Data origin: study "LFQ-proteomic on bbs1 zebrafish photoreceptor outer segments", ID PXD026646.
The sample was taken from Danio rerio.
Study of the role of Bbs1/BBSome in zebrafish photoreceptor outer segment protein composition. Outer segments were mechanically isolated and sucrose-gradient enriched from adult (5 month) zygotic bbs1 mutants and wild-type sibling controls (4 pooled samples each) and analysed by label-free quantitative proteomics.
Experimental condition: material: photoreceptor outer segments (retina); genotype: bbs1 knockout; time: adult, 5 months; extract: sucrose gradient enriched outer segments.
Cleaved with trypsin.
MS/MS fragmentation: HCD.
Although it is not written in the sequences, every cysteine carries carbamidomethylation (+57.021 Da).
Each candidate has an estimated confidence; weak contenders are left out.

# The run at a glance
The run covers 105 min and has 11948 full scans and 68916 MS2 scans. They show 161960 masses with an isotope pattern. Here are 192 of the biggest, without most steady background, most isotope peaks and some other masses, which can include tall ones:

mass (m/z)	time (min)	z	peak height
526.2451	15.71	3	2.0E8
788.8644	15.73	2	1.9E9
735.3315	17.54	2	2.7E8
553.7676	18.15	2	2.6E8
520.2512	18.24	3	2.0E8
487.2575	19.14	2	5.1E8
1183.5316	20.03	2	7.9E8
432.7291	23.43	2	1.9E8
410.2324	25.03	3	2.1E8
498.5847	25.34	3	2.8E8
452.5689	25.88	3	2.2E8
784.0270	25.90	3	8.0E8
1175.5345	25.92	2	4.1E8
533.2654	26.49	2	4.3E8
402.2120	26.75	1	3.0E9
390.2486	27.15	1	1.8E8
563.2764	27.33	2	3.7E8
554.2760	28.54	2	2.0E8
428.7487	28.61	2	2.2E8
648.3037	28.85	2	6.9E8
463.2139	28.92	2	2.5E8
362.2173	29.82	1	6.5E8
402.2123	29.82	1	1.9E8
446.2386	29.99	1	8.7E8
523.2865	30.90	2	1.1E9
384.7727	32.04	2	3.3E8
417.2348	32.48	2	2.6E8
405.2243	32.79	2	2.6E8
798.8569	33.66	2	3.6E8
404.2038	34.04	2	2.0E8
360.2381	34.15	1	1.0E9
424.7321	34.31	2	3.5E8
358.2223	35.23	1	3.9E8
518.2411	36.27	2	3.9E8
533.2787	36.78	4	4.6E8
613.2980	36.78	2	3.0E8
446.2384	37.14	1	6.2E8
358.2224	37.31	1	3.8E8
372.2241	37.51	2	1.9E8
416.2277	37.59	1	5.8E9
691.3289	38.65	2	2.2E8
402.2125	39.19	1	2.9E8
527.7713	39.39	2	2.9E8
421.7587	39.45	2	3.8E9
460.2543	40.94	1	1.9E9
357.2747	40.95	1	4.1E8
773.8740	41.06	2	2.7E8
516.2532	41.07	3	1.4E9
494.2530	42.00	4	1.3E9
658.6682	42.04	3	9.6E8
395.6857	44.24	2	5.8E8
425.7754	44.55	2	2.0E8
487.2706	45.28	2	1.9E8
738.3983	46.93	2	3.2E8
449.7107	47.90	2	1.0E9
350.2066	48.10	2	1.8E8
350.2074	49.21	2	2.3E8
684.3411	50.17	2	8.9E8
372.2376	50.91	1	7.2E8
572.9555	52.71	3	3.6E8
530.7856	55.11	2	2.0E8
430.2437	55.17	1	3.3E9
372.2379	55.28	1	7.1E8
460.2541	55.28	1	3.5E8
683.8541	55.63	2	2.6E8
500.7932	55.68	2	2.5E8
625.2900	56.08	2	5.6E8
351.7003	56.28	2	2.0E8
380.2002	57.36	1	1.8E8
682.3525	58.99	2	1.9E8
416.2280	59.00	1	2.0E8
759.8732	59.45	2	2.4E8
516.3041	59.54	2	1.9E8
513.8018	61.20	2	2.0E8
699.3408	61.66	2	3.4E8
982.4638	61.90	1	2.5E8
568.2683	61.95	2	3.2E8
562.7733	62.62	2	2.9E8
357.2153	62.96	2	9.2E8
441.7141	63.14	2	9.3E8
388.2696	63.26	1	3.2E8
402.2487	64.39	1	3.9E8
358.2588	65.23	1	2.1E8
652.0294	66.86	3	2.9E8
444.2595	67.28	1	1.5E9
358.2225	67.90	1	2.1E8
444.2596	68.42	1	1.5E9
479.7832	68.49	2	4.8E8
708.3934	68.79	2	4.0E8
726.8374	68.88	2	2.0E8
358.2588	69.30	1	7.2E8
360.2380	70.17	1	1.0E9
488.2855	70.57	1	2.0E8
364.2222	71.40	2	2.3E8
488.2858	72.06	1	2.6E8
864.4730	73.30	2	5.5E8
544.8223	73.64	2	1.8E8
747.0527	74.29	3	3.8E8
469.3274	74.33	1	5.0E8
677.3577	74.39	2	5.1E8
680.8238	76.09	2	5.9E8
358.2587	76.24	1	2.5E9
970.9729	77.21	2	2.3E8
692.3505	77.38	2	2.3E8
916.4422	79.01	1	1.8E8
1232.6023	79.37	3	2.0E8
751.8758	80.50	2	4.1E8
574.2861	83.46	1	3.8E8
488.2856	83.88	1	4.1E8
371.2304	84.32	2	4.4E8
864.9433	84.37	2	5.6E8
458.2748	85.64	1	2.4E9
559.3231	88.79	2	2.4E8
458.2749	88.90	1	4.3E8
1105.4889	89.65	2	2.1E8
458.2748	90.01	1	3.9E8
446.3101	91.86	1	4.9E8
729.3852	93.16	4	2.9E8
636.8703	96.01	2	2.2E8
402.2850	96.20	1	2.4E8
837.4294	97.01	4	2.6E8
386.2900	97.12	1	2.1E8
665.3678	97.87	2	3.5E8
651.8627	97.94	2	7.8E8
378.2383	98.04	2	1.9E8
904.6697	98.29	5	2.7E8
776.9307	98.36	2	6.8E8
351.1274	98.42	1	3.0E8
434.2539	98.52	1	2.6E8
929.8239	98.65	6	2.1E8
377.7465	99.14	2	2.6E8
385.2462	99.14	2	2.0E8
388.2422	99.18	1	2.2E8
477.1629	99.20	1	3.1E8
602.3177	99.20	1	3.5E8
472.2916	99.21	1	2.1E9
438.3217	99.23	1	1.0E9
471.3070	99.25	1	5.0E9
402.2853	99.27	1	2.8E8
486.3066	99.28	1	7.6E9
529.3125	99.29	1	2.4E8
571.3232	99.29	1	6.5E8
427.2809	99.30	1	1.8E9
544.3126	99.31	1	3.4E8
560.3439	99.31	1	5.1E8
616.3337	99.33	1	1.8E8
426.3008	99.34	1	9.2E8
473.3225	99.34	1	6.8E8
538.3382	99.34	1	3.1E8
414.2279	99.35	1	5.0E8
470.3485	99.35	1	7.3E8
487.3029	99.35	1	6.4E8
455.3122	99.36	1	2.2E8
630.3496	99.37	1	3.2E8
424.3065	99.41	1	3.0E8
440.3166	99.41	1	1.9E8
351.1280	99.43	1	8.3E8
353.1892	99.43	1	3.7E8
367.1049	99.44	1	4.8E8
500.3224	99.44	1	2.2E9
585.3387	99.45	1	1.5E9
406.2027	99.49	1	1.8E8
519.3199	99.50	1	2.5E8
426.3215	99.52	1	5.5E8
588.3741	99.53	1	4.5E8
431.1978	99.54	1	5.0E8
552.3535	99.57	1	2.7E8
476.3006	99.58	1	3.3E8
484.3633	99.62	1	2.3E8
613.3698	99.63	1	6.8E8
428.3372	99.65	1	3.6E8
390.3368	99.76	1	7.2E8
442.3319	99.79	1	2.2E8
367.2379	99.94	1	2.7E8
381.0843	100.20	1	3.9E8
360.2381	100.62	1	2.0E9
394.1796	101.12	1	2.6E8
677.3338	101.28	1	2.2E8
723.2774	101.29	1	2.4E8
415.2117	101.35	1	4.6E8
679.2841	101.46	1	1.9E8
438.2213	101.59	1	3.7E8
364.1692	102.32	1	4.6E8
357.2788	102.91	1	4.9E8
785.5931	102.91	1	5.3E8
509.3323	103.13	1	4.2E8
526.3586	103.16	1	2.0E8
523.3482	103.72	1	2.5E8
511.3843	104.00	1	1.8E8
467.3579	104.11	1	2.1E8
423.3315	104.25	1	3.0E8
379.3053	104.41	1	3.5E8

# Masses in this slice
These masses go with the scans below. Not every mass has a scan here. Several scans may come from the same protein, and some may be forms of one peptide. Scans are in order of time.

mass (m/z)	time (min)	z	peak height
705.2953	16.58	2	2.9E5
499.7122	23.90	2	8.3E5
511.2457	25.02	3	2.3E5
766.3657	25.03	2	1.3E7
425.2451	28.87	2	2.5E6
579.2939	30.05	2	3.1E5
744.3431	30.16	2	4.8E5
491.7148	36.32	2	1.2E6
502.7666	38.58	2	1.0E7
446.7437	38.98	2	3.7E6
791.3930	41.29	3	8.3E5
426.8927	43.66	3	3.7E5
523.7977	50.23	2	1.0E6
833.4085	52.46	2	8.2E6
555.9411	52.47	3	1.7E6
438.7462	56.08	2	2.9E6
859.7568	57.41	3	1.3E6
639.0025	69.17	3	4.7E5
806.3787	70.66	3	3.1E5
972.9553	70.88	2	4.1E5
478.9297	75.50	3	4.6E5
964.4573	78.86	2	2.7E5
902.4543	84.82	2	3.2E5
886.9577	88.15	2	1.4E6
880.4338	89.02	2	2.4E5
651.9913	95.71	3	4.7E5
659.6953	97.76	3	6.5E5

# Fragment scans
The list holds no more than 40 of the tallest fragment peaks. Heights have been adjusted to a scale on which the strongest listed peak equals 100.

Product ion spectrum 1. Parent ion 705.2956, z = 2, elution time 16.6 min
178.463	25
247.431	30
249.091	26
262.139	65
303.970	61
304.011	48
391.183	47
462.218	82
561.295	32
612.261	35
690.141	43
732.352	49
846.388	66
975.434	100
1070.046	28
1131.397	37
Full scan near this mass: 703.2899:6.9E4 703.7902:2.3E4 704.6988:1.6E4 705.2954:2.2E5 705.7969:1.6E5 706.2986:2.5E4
Match: ADTM(+15.99)ENGNVAEDK
Certainty: 99%
Not ruled out: none in contention
Fragment assignments: 262.139 is y2 +DK, 391.183 is y3 +E, 462.218 is y4 +A, 561.295 is y5 +V, 732.352 is y7 +GN, 846.388 is y8 +N, 975.434 is y9 +E, 612.261 is y11^2 +TM(+15.99), 249.091 is int. TM(+15.99)

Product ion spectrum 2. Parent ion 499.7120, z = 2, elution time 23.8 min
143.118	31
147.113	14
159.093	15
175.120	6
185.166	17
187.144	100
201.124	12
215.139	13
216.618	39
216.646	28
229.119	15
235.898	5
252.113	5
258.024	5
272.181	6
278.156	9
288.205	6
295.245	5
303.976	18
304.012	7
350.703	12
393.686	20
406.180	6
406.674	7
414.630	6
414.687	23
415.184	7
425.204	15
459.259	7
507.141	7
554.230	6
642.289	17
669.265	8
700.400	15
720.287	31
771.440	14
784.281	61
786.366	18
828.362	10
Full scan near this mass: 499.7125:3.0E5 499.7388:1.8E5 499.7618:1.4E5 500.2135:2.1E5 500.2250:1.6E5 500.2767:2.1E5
Match: TLDDM(+15.99)EMK
Certainty: 90%
Not ruled out: TLDDMEM(+15.99)K - 10%
Fragment assignments (first sequence): 147.113 is y1 +K, 278.156 is y2 +M, 554.230 is y4 +M(+15.99)E, 669.265 is y5 +D, 784.281 is y6 +D, 215.139 is b2 +TL, 720.287 is y6-CH4SO, 187.144 is a2, 507.141 is int. DDM(+15.99)E

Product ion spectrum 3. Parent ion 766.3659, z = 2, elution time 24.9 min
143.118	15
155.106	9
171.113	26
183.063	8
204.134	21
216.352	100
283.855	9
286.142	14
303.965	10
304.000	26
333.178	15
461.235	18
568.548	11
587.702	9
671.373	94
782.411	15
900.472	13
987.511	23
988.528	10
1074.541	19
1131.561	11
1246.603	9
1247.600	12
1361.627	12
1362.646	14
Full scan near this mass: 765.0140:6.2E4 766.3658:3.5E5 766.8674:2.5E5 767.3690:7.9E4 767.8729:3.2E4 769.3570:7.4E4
Match: VADDGSSTQPLQEGK
Certainty: 99%
Not ruled out: none in contention
Fragment assignments: 204.134 is y2 +GK, 333.178 is y3 +E, 461.235 is y4 +Q, 671.373 is y6 +PL, 900.472 is y8 +TQ, 987.511 is y9 +S, 1074.541 is y10 +S, 1131.561 is y11 +G, 1246.603 is y12 +D, 1361.627 is y13 +D, 171.113 is b2 +VA, 286.142 is b3 +D, 782.411 is y7-NH3, 143.118 is a2, 1247.600 is y12 isotope

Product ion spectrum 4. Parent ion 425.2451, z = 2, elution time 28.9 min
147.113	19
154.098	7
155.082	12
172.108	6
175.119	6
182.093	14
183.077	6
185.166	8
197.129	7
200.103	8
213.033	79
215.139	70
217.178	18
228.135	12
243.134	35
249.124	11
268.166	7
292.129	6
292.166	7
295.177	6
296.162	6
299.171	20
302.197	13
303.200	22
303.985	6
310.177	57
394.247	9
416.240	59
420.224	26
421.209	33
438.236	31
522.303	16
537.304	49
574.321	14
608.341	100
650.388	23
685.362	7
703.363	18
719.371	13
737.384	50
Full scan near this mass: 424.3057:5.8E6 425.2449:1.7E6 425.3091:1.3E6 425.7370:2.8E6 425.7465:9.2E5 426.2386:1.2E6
Match: QAIVQYK
Certainty: 99%
Not ruled out: none in contention
Fragment assignments: 147.113 is y1 +K, 310.177 is y2 +Y, 438.236 is y3 +Q, 537.304 is y4 +V, 650.388 is y5 +I, 200.103 is b2 +QA, 292.166 is y2-H2O, 420.224 is y3-H2O, 421.209 is y3-NH3, 182.093 is b2-H2O, 183.077 is b2-NH3, 295.177 is b3-H2O, 296.162 is b3-NH3, 394.247 is b4-H2O, 522.303 is b5-H2O, 685.362 is b6-H2O, 172.108 is a2, 416.240 is precursor-H2O^2

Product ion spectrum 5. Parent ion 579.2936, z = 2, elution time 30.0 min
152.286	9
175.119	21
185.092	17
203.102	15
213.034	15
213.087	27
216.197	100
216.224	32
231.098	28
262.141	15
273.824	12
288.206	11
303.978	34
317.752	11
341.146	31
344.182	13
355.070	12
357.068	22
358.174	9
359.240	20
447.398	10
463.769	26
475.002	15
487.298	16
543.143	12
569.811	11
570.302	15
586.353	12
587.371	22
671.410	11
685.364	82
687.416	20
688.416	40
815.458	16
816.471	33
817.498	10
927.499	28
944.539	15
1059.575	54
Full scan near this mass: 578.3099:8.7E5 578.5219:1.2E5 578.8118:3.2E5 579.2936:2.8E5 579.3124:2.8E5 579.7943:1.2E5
Match: TELEPGQEVR
Certainty: 90%
Not ruled out: none in contention
Fragment assignments: 175.119 is y1 +R, 685.364 is y6, 927.499 is y8 +LE, 231.098 is b2 +TE, 344.182 is b3 +L, 570.302 is y5-H2O, 213.087 is b2-H2O, 203.102 is a2

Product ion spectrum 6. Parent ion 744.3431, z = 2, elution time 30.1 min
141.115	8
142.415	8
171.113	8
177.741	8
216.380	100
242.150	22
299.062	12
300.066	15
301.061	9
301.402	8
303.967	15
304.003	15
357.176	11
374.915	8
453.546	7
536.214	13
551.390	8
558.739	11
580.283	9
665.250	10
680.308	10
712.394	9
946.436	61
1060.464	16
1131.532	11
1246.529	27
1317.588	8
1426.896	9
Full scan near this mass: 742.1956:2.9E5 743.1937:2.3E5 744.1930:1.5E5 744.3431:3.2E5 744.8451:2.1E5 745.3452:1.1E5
Match: LQDANPALENCDK
Certainty: 99%
Not ruled out: none in contention
Fragment assignments: 536.214 is y4, 665.250 is y5 +E, 946.436 is y8 +PAL, 1060.464 is y9 +N, 1131.532 is y10 +A, 1246.529 is y11 +D, 242.150 is b2 +LQ, 357.176 is b3 +D

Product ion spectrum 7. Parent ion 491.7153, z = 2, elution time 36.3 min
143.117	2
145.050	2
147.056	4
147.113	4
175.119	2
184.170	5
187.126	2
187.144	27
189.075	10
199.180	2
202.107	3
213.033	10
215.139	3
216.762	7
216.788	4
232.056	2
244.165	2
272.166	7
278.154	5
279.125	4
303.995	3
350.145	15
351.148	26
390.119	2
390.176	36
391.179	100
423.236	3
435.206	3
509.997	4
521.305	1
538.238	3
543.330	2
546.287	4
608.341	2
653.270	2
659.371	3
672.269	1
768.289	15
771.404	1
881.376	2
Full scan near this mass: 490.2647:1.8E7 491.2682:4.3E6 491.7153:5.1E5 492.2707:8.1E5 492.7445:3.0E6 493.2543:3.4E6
Against scan 2, the neutral mass is about 15.99 Da lighter. The peaks in common include scan 2's b2, y1 and y2. Moved by the same mass: scan 2's y4 to 538.238, y5 to 653.270, y6 to 768.289.
Match: TLDDMEMK
Certainty: 99%
Not ruled out: none in contention
Fragment assignments: 147.113 is y1 +K, 278.154 is y2 +M, 538.238 is y4 +ME, 653.270 is y5 +D, 768.289 is y6 +D, 881.376 is y7 +L, 215.139 is b2 +TL, 187.144 is a2

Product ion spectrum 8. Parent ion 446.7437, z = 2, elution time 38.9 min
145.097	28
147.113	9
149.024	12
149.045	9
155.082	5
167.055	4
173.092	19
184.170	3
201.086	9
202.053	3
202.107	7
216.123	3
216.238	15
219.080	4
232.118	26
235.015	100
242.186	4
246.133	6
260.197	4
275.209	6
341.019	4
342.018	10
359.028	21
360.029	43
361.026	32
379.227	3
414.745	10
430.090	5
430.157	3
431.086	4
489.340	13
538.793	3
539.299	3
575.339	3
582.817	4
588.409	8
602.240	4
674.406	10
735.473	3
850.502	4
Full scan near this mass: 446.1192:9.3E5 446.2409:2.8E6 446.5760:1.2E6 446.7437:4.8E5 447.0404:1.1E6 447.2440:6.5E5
Match: AM(+15.99)VDSLIK
Certainty: 90%
Not ruled out: none in contention
Fragment assignments: 147.113 is y1 +K, 260.197 is y2 +I, 575.339 is y5 +DSL, 674.406 is y6 +V, 219.080 is b2 +AM(+15.99), 242.186 is y2-H2O, 155.082 is b2-CH4SO, 414.745 is precursor-CH4SO^2
Looks chimeric with: TAAENDFVTLKK [z=3] - 173.092 is b2, 275.209 is y2, 489.340 is y4, 588.409 is y5, 602.240 is b6, 735.473 is y6, 850.502 is y7

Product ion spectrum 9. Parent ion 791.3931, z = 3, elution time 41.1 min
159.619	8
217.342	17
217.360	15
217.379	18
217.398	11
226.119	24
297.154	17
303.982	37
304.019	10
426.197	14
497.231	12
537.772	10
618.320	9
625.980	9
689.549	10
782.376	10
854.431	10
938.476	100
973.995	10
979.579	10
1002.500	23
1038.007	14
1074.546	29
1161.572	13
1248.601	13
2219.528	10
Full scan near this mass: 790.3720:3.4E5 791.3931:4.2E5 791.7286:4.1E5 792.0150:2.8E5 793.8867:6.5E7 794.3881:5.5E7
Match: (+42.01)-SAPAGAPAPEGGNQAPPNLTSNRR
Certainty: 60%
Not ruled out: none in contention
Fragment assignments: 854.431 is y16^2, 938.476 is y18^2 +PA, 973.995 is y19^2 +A, 1002.500 is y20^2 +G, 1038.007 is y21^2 +A, 426.197 is b5, 497.231 is b6 +A, 226.119 is int. PAG, 297.154 is int. QAP

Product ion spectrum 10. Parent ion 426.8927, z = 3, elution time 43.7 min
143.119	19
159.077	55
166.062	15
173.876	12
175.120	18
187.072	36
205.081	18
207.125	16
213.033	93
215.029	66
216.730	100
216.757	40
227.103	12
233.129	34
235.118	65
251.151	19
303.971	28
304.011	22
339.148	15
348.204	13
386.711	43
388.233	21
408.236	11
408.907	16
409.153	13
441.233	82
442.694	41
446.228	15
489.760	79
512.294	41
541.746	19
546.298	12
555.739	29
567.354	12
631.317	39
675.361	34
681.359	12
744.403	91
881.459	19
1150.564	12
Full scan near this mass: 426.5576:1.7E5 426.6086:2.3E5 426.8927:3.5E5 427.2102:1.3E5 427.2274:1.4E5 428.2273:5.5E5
Match: DALPHLQDNVR as its M+1 isotope
Certainty: 99%
Not ruled out: none in contention
Fragment assignments: 175.120 is y1 +R, 388.233 is y3 +NV, 631.317 is y5 +QD, 744.403 is y6 +L, 881.459 is y7 +H, 441.233 is y7^2, 489.760 is y8^2 +P, 546.298 is y9^2 +L, 187.072 is b2 +DA, 159.077 is a2, 348.204 is int. LPH

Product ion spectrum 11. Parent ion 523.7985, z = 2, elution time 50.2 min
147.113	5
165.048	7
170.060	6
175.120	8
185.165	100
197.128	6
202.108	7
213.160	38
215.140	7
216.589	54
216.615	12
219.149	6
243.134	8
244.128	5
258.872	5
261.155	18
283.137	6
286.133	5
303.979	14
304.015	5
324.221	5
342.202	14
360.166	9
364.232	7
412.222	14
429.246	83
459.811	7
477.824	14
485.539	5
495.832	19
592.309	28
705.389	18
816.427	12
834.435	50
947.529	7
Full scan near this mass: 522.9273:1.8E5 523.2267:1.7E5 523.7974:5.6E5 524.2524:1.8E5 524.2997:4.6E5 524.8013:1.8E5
Match: VIELYPANK
Certainty: 99%
Not ruled out: none in contention
Fragment assignments: 147.113 is y1 +K, 261.155 is y2 +N, 429.246 is y4 +PA, 592.309 is y5 +Y, 705.389 is y6 +L, 834.435 is y7 +E, 213.160 is b2 +VI, 342.202 is b3 +E, 244.128 is y2-NH3, 412.222 is y4-NH3, 816.427 is y7-H2O, 185.165 is a2, 215.140 is int. IE-CO, 243.134 is int. IE

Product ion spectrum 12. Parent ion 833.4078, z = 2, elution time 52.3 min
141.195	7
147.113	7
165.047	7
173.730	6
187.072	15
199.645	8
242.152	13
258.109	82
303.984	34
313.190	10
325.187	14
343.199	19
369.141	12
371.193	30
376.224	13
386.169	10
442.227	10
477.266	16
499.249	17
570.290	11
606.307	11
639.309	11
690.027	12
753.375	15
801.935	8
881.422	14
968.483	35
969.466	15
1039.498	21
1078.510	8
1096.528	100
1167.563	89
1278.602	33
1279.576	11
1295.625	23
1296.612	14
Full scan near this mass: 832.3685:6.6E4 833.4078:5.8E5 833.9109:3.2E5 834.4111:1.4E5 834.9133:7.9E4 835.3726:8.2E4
Match: ADALQAGASQFETSAAK
Certainty: 99%
Not ruled out: none in contention
Fragment assignments: 147.113 is y1 +K, 376.224 is y4 +SAA, 477.266 is y5 +T, 606.307 is y6 +E, 753.375 is y7 +F, 968.483 is y9 +SQ, 1039.498 is y10 +A, 1096.528 is y11 +G, 1167.563 is y12 +A, 1295.625 is y13 +Q, 187.072 is b2 +AD, 258.109 is b3 +A, 371.193 is b4 +L, 499.249 is b5 +Q, 570.290 is b6 +A, 1078.510 is y11-H2O, 1278.602 is y13-NH3, 639.309 is y13-H2O^2, 343.199 is a4, 242.152 is int. LQ, 313.190 is int. ALQ

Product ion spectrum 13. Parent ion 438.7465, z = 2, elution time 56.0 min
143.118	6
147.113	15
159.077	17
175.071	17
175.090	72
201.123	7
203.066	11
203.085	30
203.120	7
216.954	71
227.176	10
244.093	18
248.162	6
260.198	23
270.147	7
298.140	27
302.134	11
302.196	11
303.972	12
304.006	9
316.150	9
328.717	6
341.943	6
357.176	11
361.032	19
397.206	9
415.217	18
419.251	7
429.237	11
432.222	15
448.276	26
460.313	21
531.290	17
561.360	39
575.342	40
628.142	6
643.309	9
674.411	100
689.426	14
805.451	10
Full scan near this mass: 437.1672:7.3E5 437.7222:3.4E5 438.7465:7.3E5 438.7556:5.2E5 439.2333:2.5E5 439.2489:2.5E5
Against scan 8, the neutral mass is about 15.99 Da lighter. The peaks in common include that scan's y1, y2, y5 and y6. Moved by the same mass: that scan's b2 to 203.085.
Match: AMVDSLIK
Certainty: 99%
Not ruled out: none in contention
Fragment assignments: 147.113 is y1 +K, 260.198 is y2 +I, 460.313 is y4 +SL, 575.342 is y5 +D, 674.411 is y6 +V, 805.451 is y7 +M, 203.085 is b2 +AM, 175.090 is a2, 175.071 is int. DS-CO, 201.123 is int. SL, 203.066 is int. DS, 227.176 is int. LI, 298.140 is int. DSL-H2O, 302.134 is int. VDS, 316.150 is int. DSL, 415.217 is int. VDSL, 429.237 is int. DSLI

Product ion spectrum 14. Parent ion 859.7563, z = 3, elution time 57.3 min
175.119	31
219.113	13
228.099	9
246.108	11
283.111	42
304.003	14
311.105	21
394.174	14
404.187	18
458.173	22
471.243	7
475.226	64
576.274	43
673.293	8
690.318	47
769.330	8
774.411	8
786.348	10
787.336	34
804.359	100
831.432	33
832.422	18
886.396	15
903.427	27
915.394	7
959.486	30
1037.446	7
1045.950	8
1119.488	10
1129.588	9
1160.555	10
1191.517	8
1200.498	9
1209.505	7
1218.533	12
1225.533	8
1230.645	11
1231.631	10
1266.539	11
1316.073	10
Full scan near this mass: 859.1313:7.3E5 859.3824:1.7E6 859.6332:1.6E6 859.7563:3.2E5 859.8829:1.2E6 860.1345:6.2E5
Match: HFSLANNSTM(+15.99)VQTGIQGGATEVAAR as its M+1 isotope
Certainty: 90%
Not ruled out: none in contention
Fragment assignments: 175.119 is y1 +R, 774.411 is y8, 831.432 is y9 +G, 959.486 is y10 +Q, 1129.588 is y12 +GI, 1230.645 is y13 +T, 1119.488 is b10, 471.243 is y10-H2O^2

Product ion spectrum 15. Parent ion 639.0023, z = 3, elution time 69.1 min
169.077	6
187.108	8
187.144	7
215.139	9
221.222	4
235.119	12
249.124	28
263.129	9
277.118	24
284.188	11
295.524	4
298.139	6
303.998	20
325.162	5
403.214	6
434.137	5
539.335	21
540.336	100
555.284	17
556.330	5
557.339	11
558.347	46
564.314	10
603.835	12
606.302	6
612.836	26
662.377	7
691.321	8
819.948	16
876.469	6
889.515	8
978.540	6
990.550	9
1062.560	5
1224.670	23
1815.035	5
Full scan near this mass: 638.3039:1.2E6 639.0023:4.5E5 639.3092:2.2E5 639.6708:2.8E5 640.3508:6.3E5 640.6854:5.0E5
Match: FEESVVPHTGSLSVTGLR
Certainty: 90%
Not ruled out: none in contention
Fragment assignments: 889.515 is y9, 990.550 is y10 +T, 564.314 is y11^2 +H, 1224.670 is y12 +P, 612.836 is y12^2, 662.377 is y13^2 +V, 819.948 is y16^2 +ESV, 277.118 is b2 +FE, 691.321 is b6, 603.835 is y12-H2O^2, 249.124 is a2

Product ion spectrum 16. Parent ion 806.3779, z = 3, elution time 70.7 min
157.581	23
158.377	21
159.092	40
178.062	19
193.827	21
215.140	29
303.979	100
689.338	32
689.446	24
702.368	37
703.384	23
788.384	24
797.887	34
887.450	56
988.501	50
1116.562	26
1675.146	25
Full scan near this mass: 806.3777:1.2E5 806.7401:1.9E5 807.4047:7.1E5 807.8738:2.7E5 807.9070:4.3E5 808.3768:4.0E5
Match: SFGDHTDGPLCLQTGQAEVLDR as its M+1 isotope
Certainty: 60%
Not ruled out: none in contention
Fragment assignments: 702.368 is y6, 887.450 is y8 +GQ, 988.501 is y9 +T, 1116.562 is y10 +Q

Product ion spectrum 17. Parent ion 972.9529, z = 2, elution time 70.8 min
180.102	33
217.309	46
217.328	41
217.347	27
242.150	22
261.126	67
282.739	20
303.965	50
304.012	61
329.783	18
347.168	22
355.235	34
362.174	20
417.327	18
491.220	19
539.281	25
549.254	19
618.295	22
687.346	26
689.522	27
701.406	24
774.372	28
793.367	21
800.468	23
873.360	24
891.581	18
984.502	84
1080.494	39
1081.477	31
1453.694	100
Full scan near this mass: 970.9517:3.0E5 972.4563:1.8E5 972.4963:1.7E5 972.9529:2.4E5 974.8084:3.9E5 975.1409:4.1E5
Match: LM(+15.99)TEPYLTWCQQTTR as its M+1 isotope
Certainty: 80%
Not ruled out: none in contention
Fragment assignments: 793.367 is y6, 1080.494 is y8 +TW, 1453.694 is y11 +PYL, 261.126 is b2 +LM(+15.99), 362.174 is b3 +T, 491.220 is b4 +E

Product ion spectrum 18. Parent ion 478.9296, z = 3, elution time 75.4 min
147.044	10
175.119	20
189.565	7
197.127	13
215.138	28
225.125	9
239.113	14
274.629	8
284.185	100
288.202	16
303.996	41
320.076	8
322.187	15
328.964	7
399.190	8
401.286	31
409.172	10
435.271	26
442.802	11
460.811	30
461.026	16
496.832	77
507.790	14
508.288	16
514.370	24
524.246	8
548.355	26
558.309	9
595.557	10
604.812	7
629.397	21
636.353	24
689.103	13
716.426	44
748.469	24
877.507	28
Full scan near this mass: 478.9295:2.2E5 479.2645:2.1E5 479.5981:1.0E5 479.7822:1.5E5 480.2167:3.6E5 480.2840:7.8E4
Match: YGVTHESILLFR
Certainty: 99%
Not ruled out: none in contention
Fragment assignments: 175.119 is y1 +R, 322.187 is y2 +F, 435.271 is y3 +L, 548.355 is y4 +L, 748.469 is y6 +SI, 877.507 is y7 +E, 507.790 is y8^2 +H, 558.309 is y9^2 +T, 636.353 is y11^2 +GV, 508.288 is y8^2 isotope

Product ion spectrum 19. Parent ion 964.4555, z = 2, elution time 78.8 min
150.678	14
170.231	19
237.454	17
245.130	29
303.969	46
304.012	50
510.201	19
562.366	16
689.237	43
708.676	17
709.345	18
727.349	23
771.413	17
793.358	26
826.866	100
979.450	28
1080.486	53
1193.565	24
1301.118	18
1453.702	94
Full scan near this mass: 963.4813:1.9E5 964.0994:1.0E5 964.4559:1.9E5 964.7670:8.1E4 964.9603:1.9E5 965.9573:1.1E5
Match: LMTEPYLTWCQQTTR
Certainty: 90%
Not ruled out: none in contention
Fragment assignments: 793.358 is y6, 979.450 is y7 +W, 1080.486 is y8 +T, 1193.565 is y9 +L, 1453.702 is y11 +PY, 727.349 is y11^2, 245.130 is b2 +LM

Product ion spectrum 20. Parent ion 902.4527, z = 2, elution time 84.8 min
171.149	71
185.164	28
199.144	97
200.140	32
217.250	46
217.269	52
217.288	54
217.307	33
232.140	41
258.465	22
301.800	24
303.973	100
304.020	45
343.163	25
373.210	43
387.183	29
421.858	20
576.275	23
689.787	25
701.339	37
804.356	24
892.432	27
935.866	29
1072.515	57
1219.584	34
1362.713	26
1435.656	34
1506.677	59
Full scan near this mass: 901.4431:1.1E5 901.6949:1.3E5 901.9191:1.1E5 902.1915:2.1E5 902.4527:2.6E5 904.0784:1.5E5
Match: VVVADTFEEIVNDPEK
Certainty: 90%
Not ruled out: none in contention
Fragment assignments: 373.210 is y3 +PEK, 701.339 is y6 +VND, 1072.515 is y9 +EEI, 1219.584 is y10 +F, 1435.656 is y12 +DT, 199.144 is b2 +VV, 171.149 is a2

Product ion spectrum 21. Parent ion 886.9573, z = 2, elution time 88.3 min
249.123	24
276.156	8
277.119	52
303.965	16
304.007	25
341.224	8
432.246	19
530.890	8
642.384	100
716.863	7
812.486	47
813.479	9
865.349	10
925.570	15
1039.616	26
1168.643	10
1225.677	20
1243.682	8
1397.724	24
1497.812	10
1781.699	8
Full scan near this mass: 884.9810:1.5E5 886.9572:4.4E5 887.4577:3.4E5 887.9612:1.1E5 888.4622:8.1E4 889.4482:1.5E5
Match: FEVGDGENLGLPLGVEK
Certainty: 99%
Not ruled out: none in contention
Fragment assignments: 276.156 is y2 +EK, 432.246 is y4 +GV, 642.384 is y6 +PL, 812.486 is y8 +GL, 925.570 is y9 +L, 1039.616 is y10 +N, 1168.643 is y11 +E, 1225.677 is y12 +G, 1397.724 is y14 +GD, 277.119 is b2 +FE, 249.123 is a2

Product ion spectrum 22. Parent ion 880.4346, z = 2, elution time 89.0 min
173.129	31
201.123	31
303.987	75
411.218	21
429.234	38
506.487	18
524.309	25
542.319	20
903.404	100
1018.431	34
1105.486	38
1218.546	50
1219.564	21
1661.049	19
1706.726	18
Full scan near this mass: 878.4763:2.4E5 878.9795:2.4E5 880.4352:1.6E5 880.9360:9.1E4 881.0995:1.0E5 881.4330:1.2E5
Match: SLLDIISDPDAGTAEDK
Certainty: 90%
Not ruled out: none in contention
Fragment assignments: 903.404 is y9, 1018.431 is y10 +D, 1218.546 is y12 +IS, 201.123 is b2 +SL, 429.234 is b4 +LD, 542.319 is b5 +I, 524.309 is b5-H2O, 173.129 is a2

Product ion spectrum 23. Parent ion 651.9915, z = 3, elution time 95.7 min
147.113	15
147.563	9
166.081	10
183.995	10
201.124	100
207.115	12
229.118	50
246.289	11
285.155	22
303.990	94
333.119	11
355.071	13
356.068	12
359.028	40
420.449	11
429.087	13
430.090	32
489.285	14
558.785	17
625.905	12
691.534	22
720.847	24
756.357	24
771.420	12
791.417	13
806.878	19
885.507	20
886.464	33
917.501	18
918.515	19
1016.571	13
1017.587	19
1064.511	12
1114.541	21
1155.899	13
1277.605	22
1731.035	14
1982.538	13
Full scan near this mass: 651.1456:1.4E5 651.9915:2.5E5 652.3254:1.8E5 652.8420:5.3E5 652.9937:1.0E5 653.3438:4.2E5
Match: DLLTAYYDLDYLHNPK
Certainty: 99%
Not ruled out: none in contention
Fragment assignments: 147.113 is y1 +K, 771.420 is y6, 1114.541 is y9 +DLD, 1277.605 is y10 +Y, 720.847 is y11^2 +Y, 756.357 is y12^2 +A, 806.878 is y13^2 +T, 229.118 is b2 +DL, 201.124 is a2

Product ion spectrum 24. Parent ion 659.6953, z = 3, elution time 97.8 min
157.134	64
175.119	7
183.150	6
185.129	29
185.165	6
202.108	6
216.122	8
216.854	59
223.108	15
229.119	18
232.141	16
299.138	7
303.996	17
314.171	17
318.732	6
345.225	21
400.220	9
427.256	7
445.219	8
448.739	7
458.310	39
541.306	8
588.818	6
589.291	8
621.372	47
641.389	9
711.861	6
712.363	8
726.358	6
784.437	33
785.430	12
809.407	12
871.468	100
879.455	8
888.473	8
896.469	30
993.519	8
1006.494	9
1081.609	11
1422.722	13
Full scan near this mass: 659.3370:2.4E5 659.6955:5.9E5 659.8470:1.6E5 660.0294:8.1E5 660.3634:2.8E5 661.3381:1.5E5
Match: AIELKPEDPLSYYLLGR
Certainty: 99%
Not ruled out: none in contention
Fragment assignments: 175.119 is y1 +R, 232.141 is y2 +G, 345.225 is y3 +L, 458.310 is y4 +L, 621.372 is y5 +Y, 784.437 is y6 +Y, 871.468 is y7 +S, 1081.609 is y9 +PL, 541.306 is y9^2, 1422.722 is y12 +PED, 711.861 is y12^2, 185.129 is b2 +AI, 314.171 is b3 +E, 427.256 is b4 +L, 896.469 is b8, 448.739 is b8^2, 993.519 is b9 +P, 888.473 is y15-NH3^2, 879.455 is b8-NH3, 588.818 is b11-NH3^2, 157.134 is a2, 712.363 is y12^2 isotope

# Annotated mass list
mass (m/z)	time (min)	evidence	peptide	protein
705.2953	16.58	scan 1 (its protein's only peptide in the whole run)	ADTM(+15.99)ENGNVAEDK	slc24a4a (rests on one peptide)
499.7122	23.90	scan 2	TLDDM(+15.99)EMK (site uncertain)	rgs9bp
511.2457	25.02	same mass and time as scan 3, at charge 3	VADDGSSTQPLQEGK	rgs9bp
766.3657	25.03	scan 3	VADDGSSTQPLQEGK	rgs9bp
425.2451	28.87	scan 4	QAIVQYK	fkbp4
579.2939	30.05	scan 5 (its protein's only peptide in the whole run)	TELEPGQEVR	arpin (rests on one peptide)
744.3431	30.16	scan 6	LQDANPALENCDK	fkbp4
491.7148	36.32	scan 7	TLDDMEMK	rgs9bp
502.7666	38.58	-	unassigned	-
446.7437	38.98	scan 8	AM(+15.99)VDSLIK	rgs9bp
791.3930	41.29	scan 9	(+42.01)-SAPAGAPAPEGGNQAPPNLTSNRR (uncertain)	vamp2, if the peptide is right
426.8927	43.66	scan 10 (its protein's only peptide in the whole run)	DALPHLQDNVR as its M+1 isotope	rmdn2 (rests on one peptide)
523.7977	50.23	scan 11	VIELYPANK	fkbp4
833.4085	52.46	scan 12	ADALQAGASQFETSAAK	vamp2
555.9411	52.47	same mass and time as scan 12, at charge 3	ADALQAGASQFETSAAK	vamp2
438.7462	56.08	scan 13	AMVDSLIK	rgs9bp
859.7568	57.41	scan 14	HFSLANNSTM(+15.99)VQTGIQGGATEVAAR as its M+1 isotope	rgs9bp
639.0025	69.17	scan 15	FEESVVPHTGSLSVTGLR	pdia8
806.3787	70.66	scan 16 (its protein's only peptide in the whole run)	SFGDHTDGPLCLQTGQAEVLDR as its M+1 isotope (uncertain)	rmdn2, if the peptide is right (rests on one peptide)
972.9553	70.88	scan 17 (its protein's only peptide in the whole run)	LM(+15.99)TEPYLTWCQQTTR as its M+1 isotope (uncertain)	apooa, if the peptide is right (rests on one peptide)
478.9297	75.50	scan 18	YGVTHESILLFR	pdia8
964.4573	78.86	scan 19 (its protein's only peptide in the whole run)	LMTEPYLTWCQQTTR	apooa (rests on one peptide)
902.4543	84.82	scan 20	VVVADTFEEIVNDPEK	pdia8
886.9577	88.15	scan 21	FEVGDGENLGLPLGVEK	fkbp4
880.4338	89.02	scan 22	SLLDIISDPDAGTAEDK	scfd1
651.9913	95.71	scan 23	DLLTAYYDLDYLHNPK	pdia8
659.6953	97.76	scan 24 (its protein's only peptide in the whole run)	AIELKPEDPLSYYLLGR	rmdn2 (rests on one peptide)

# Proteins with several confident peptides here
- Scans 2, 3, 7, 8, 13 and 14: 4 peptides of Regulator of G-protein signaling 9-binding protein (rgs9bp, E7EYT5). These scans cover residues 8-30, 117-141 and 178-185 of its 254 residues.
- Scans 4, 6, 11 and 21: 4 peptides of peptidylprolyl isomerase (fkbp4, F8W2D1). These scans cover residues 185-201, 283-289, 327-339 and 374-382 of its 450 residues.
- Scans 10 and 24: 2 peptides of Regulator of microtubule dynamics protein 2 (rmdn2, A0AC58H330). These scans cover residues 83-93 and 285-301 of its 398 residues. Scan 16 may belong here too.
- Scans 15, 18, 20 and 23: 4 peptides of Protein disulfide-isomerase (pdia8, Q6DEI4). These scans cover residues 193-204, 212-229, 255-270 and 376-391 of its 493 residues.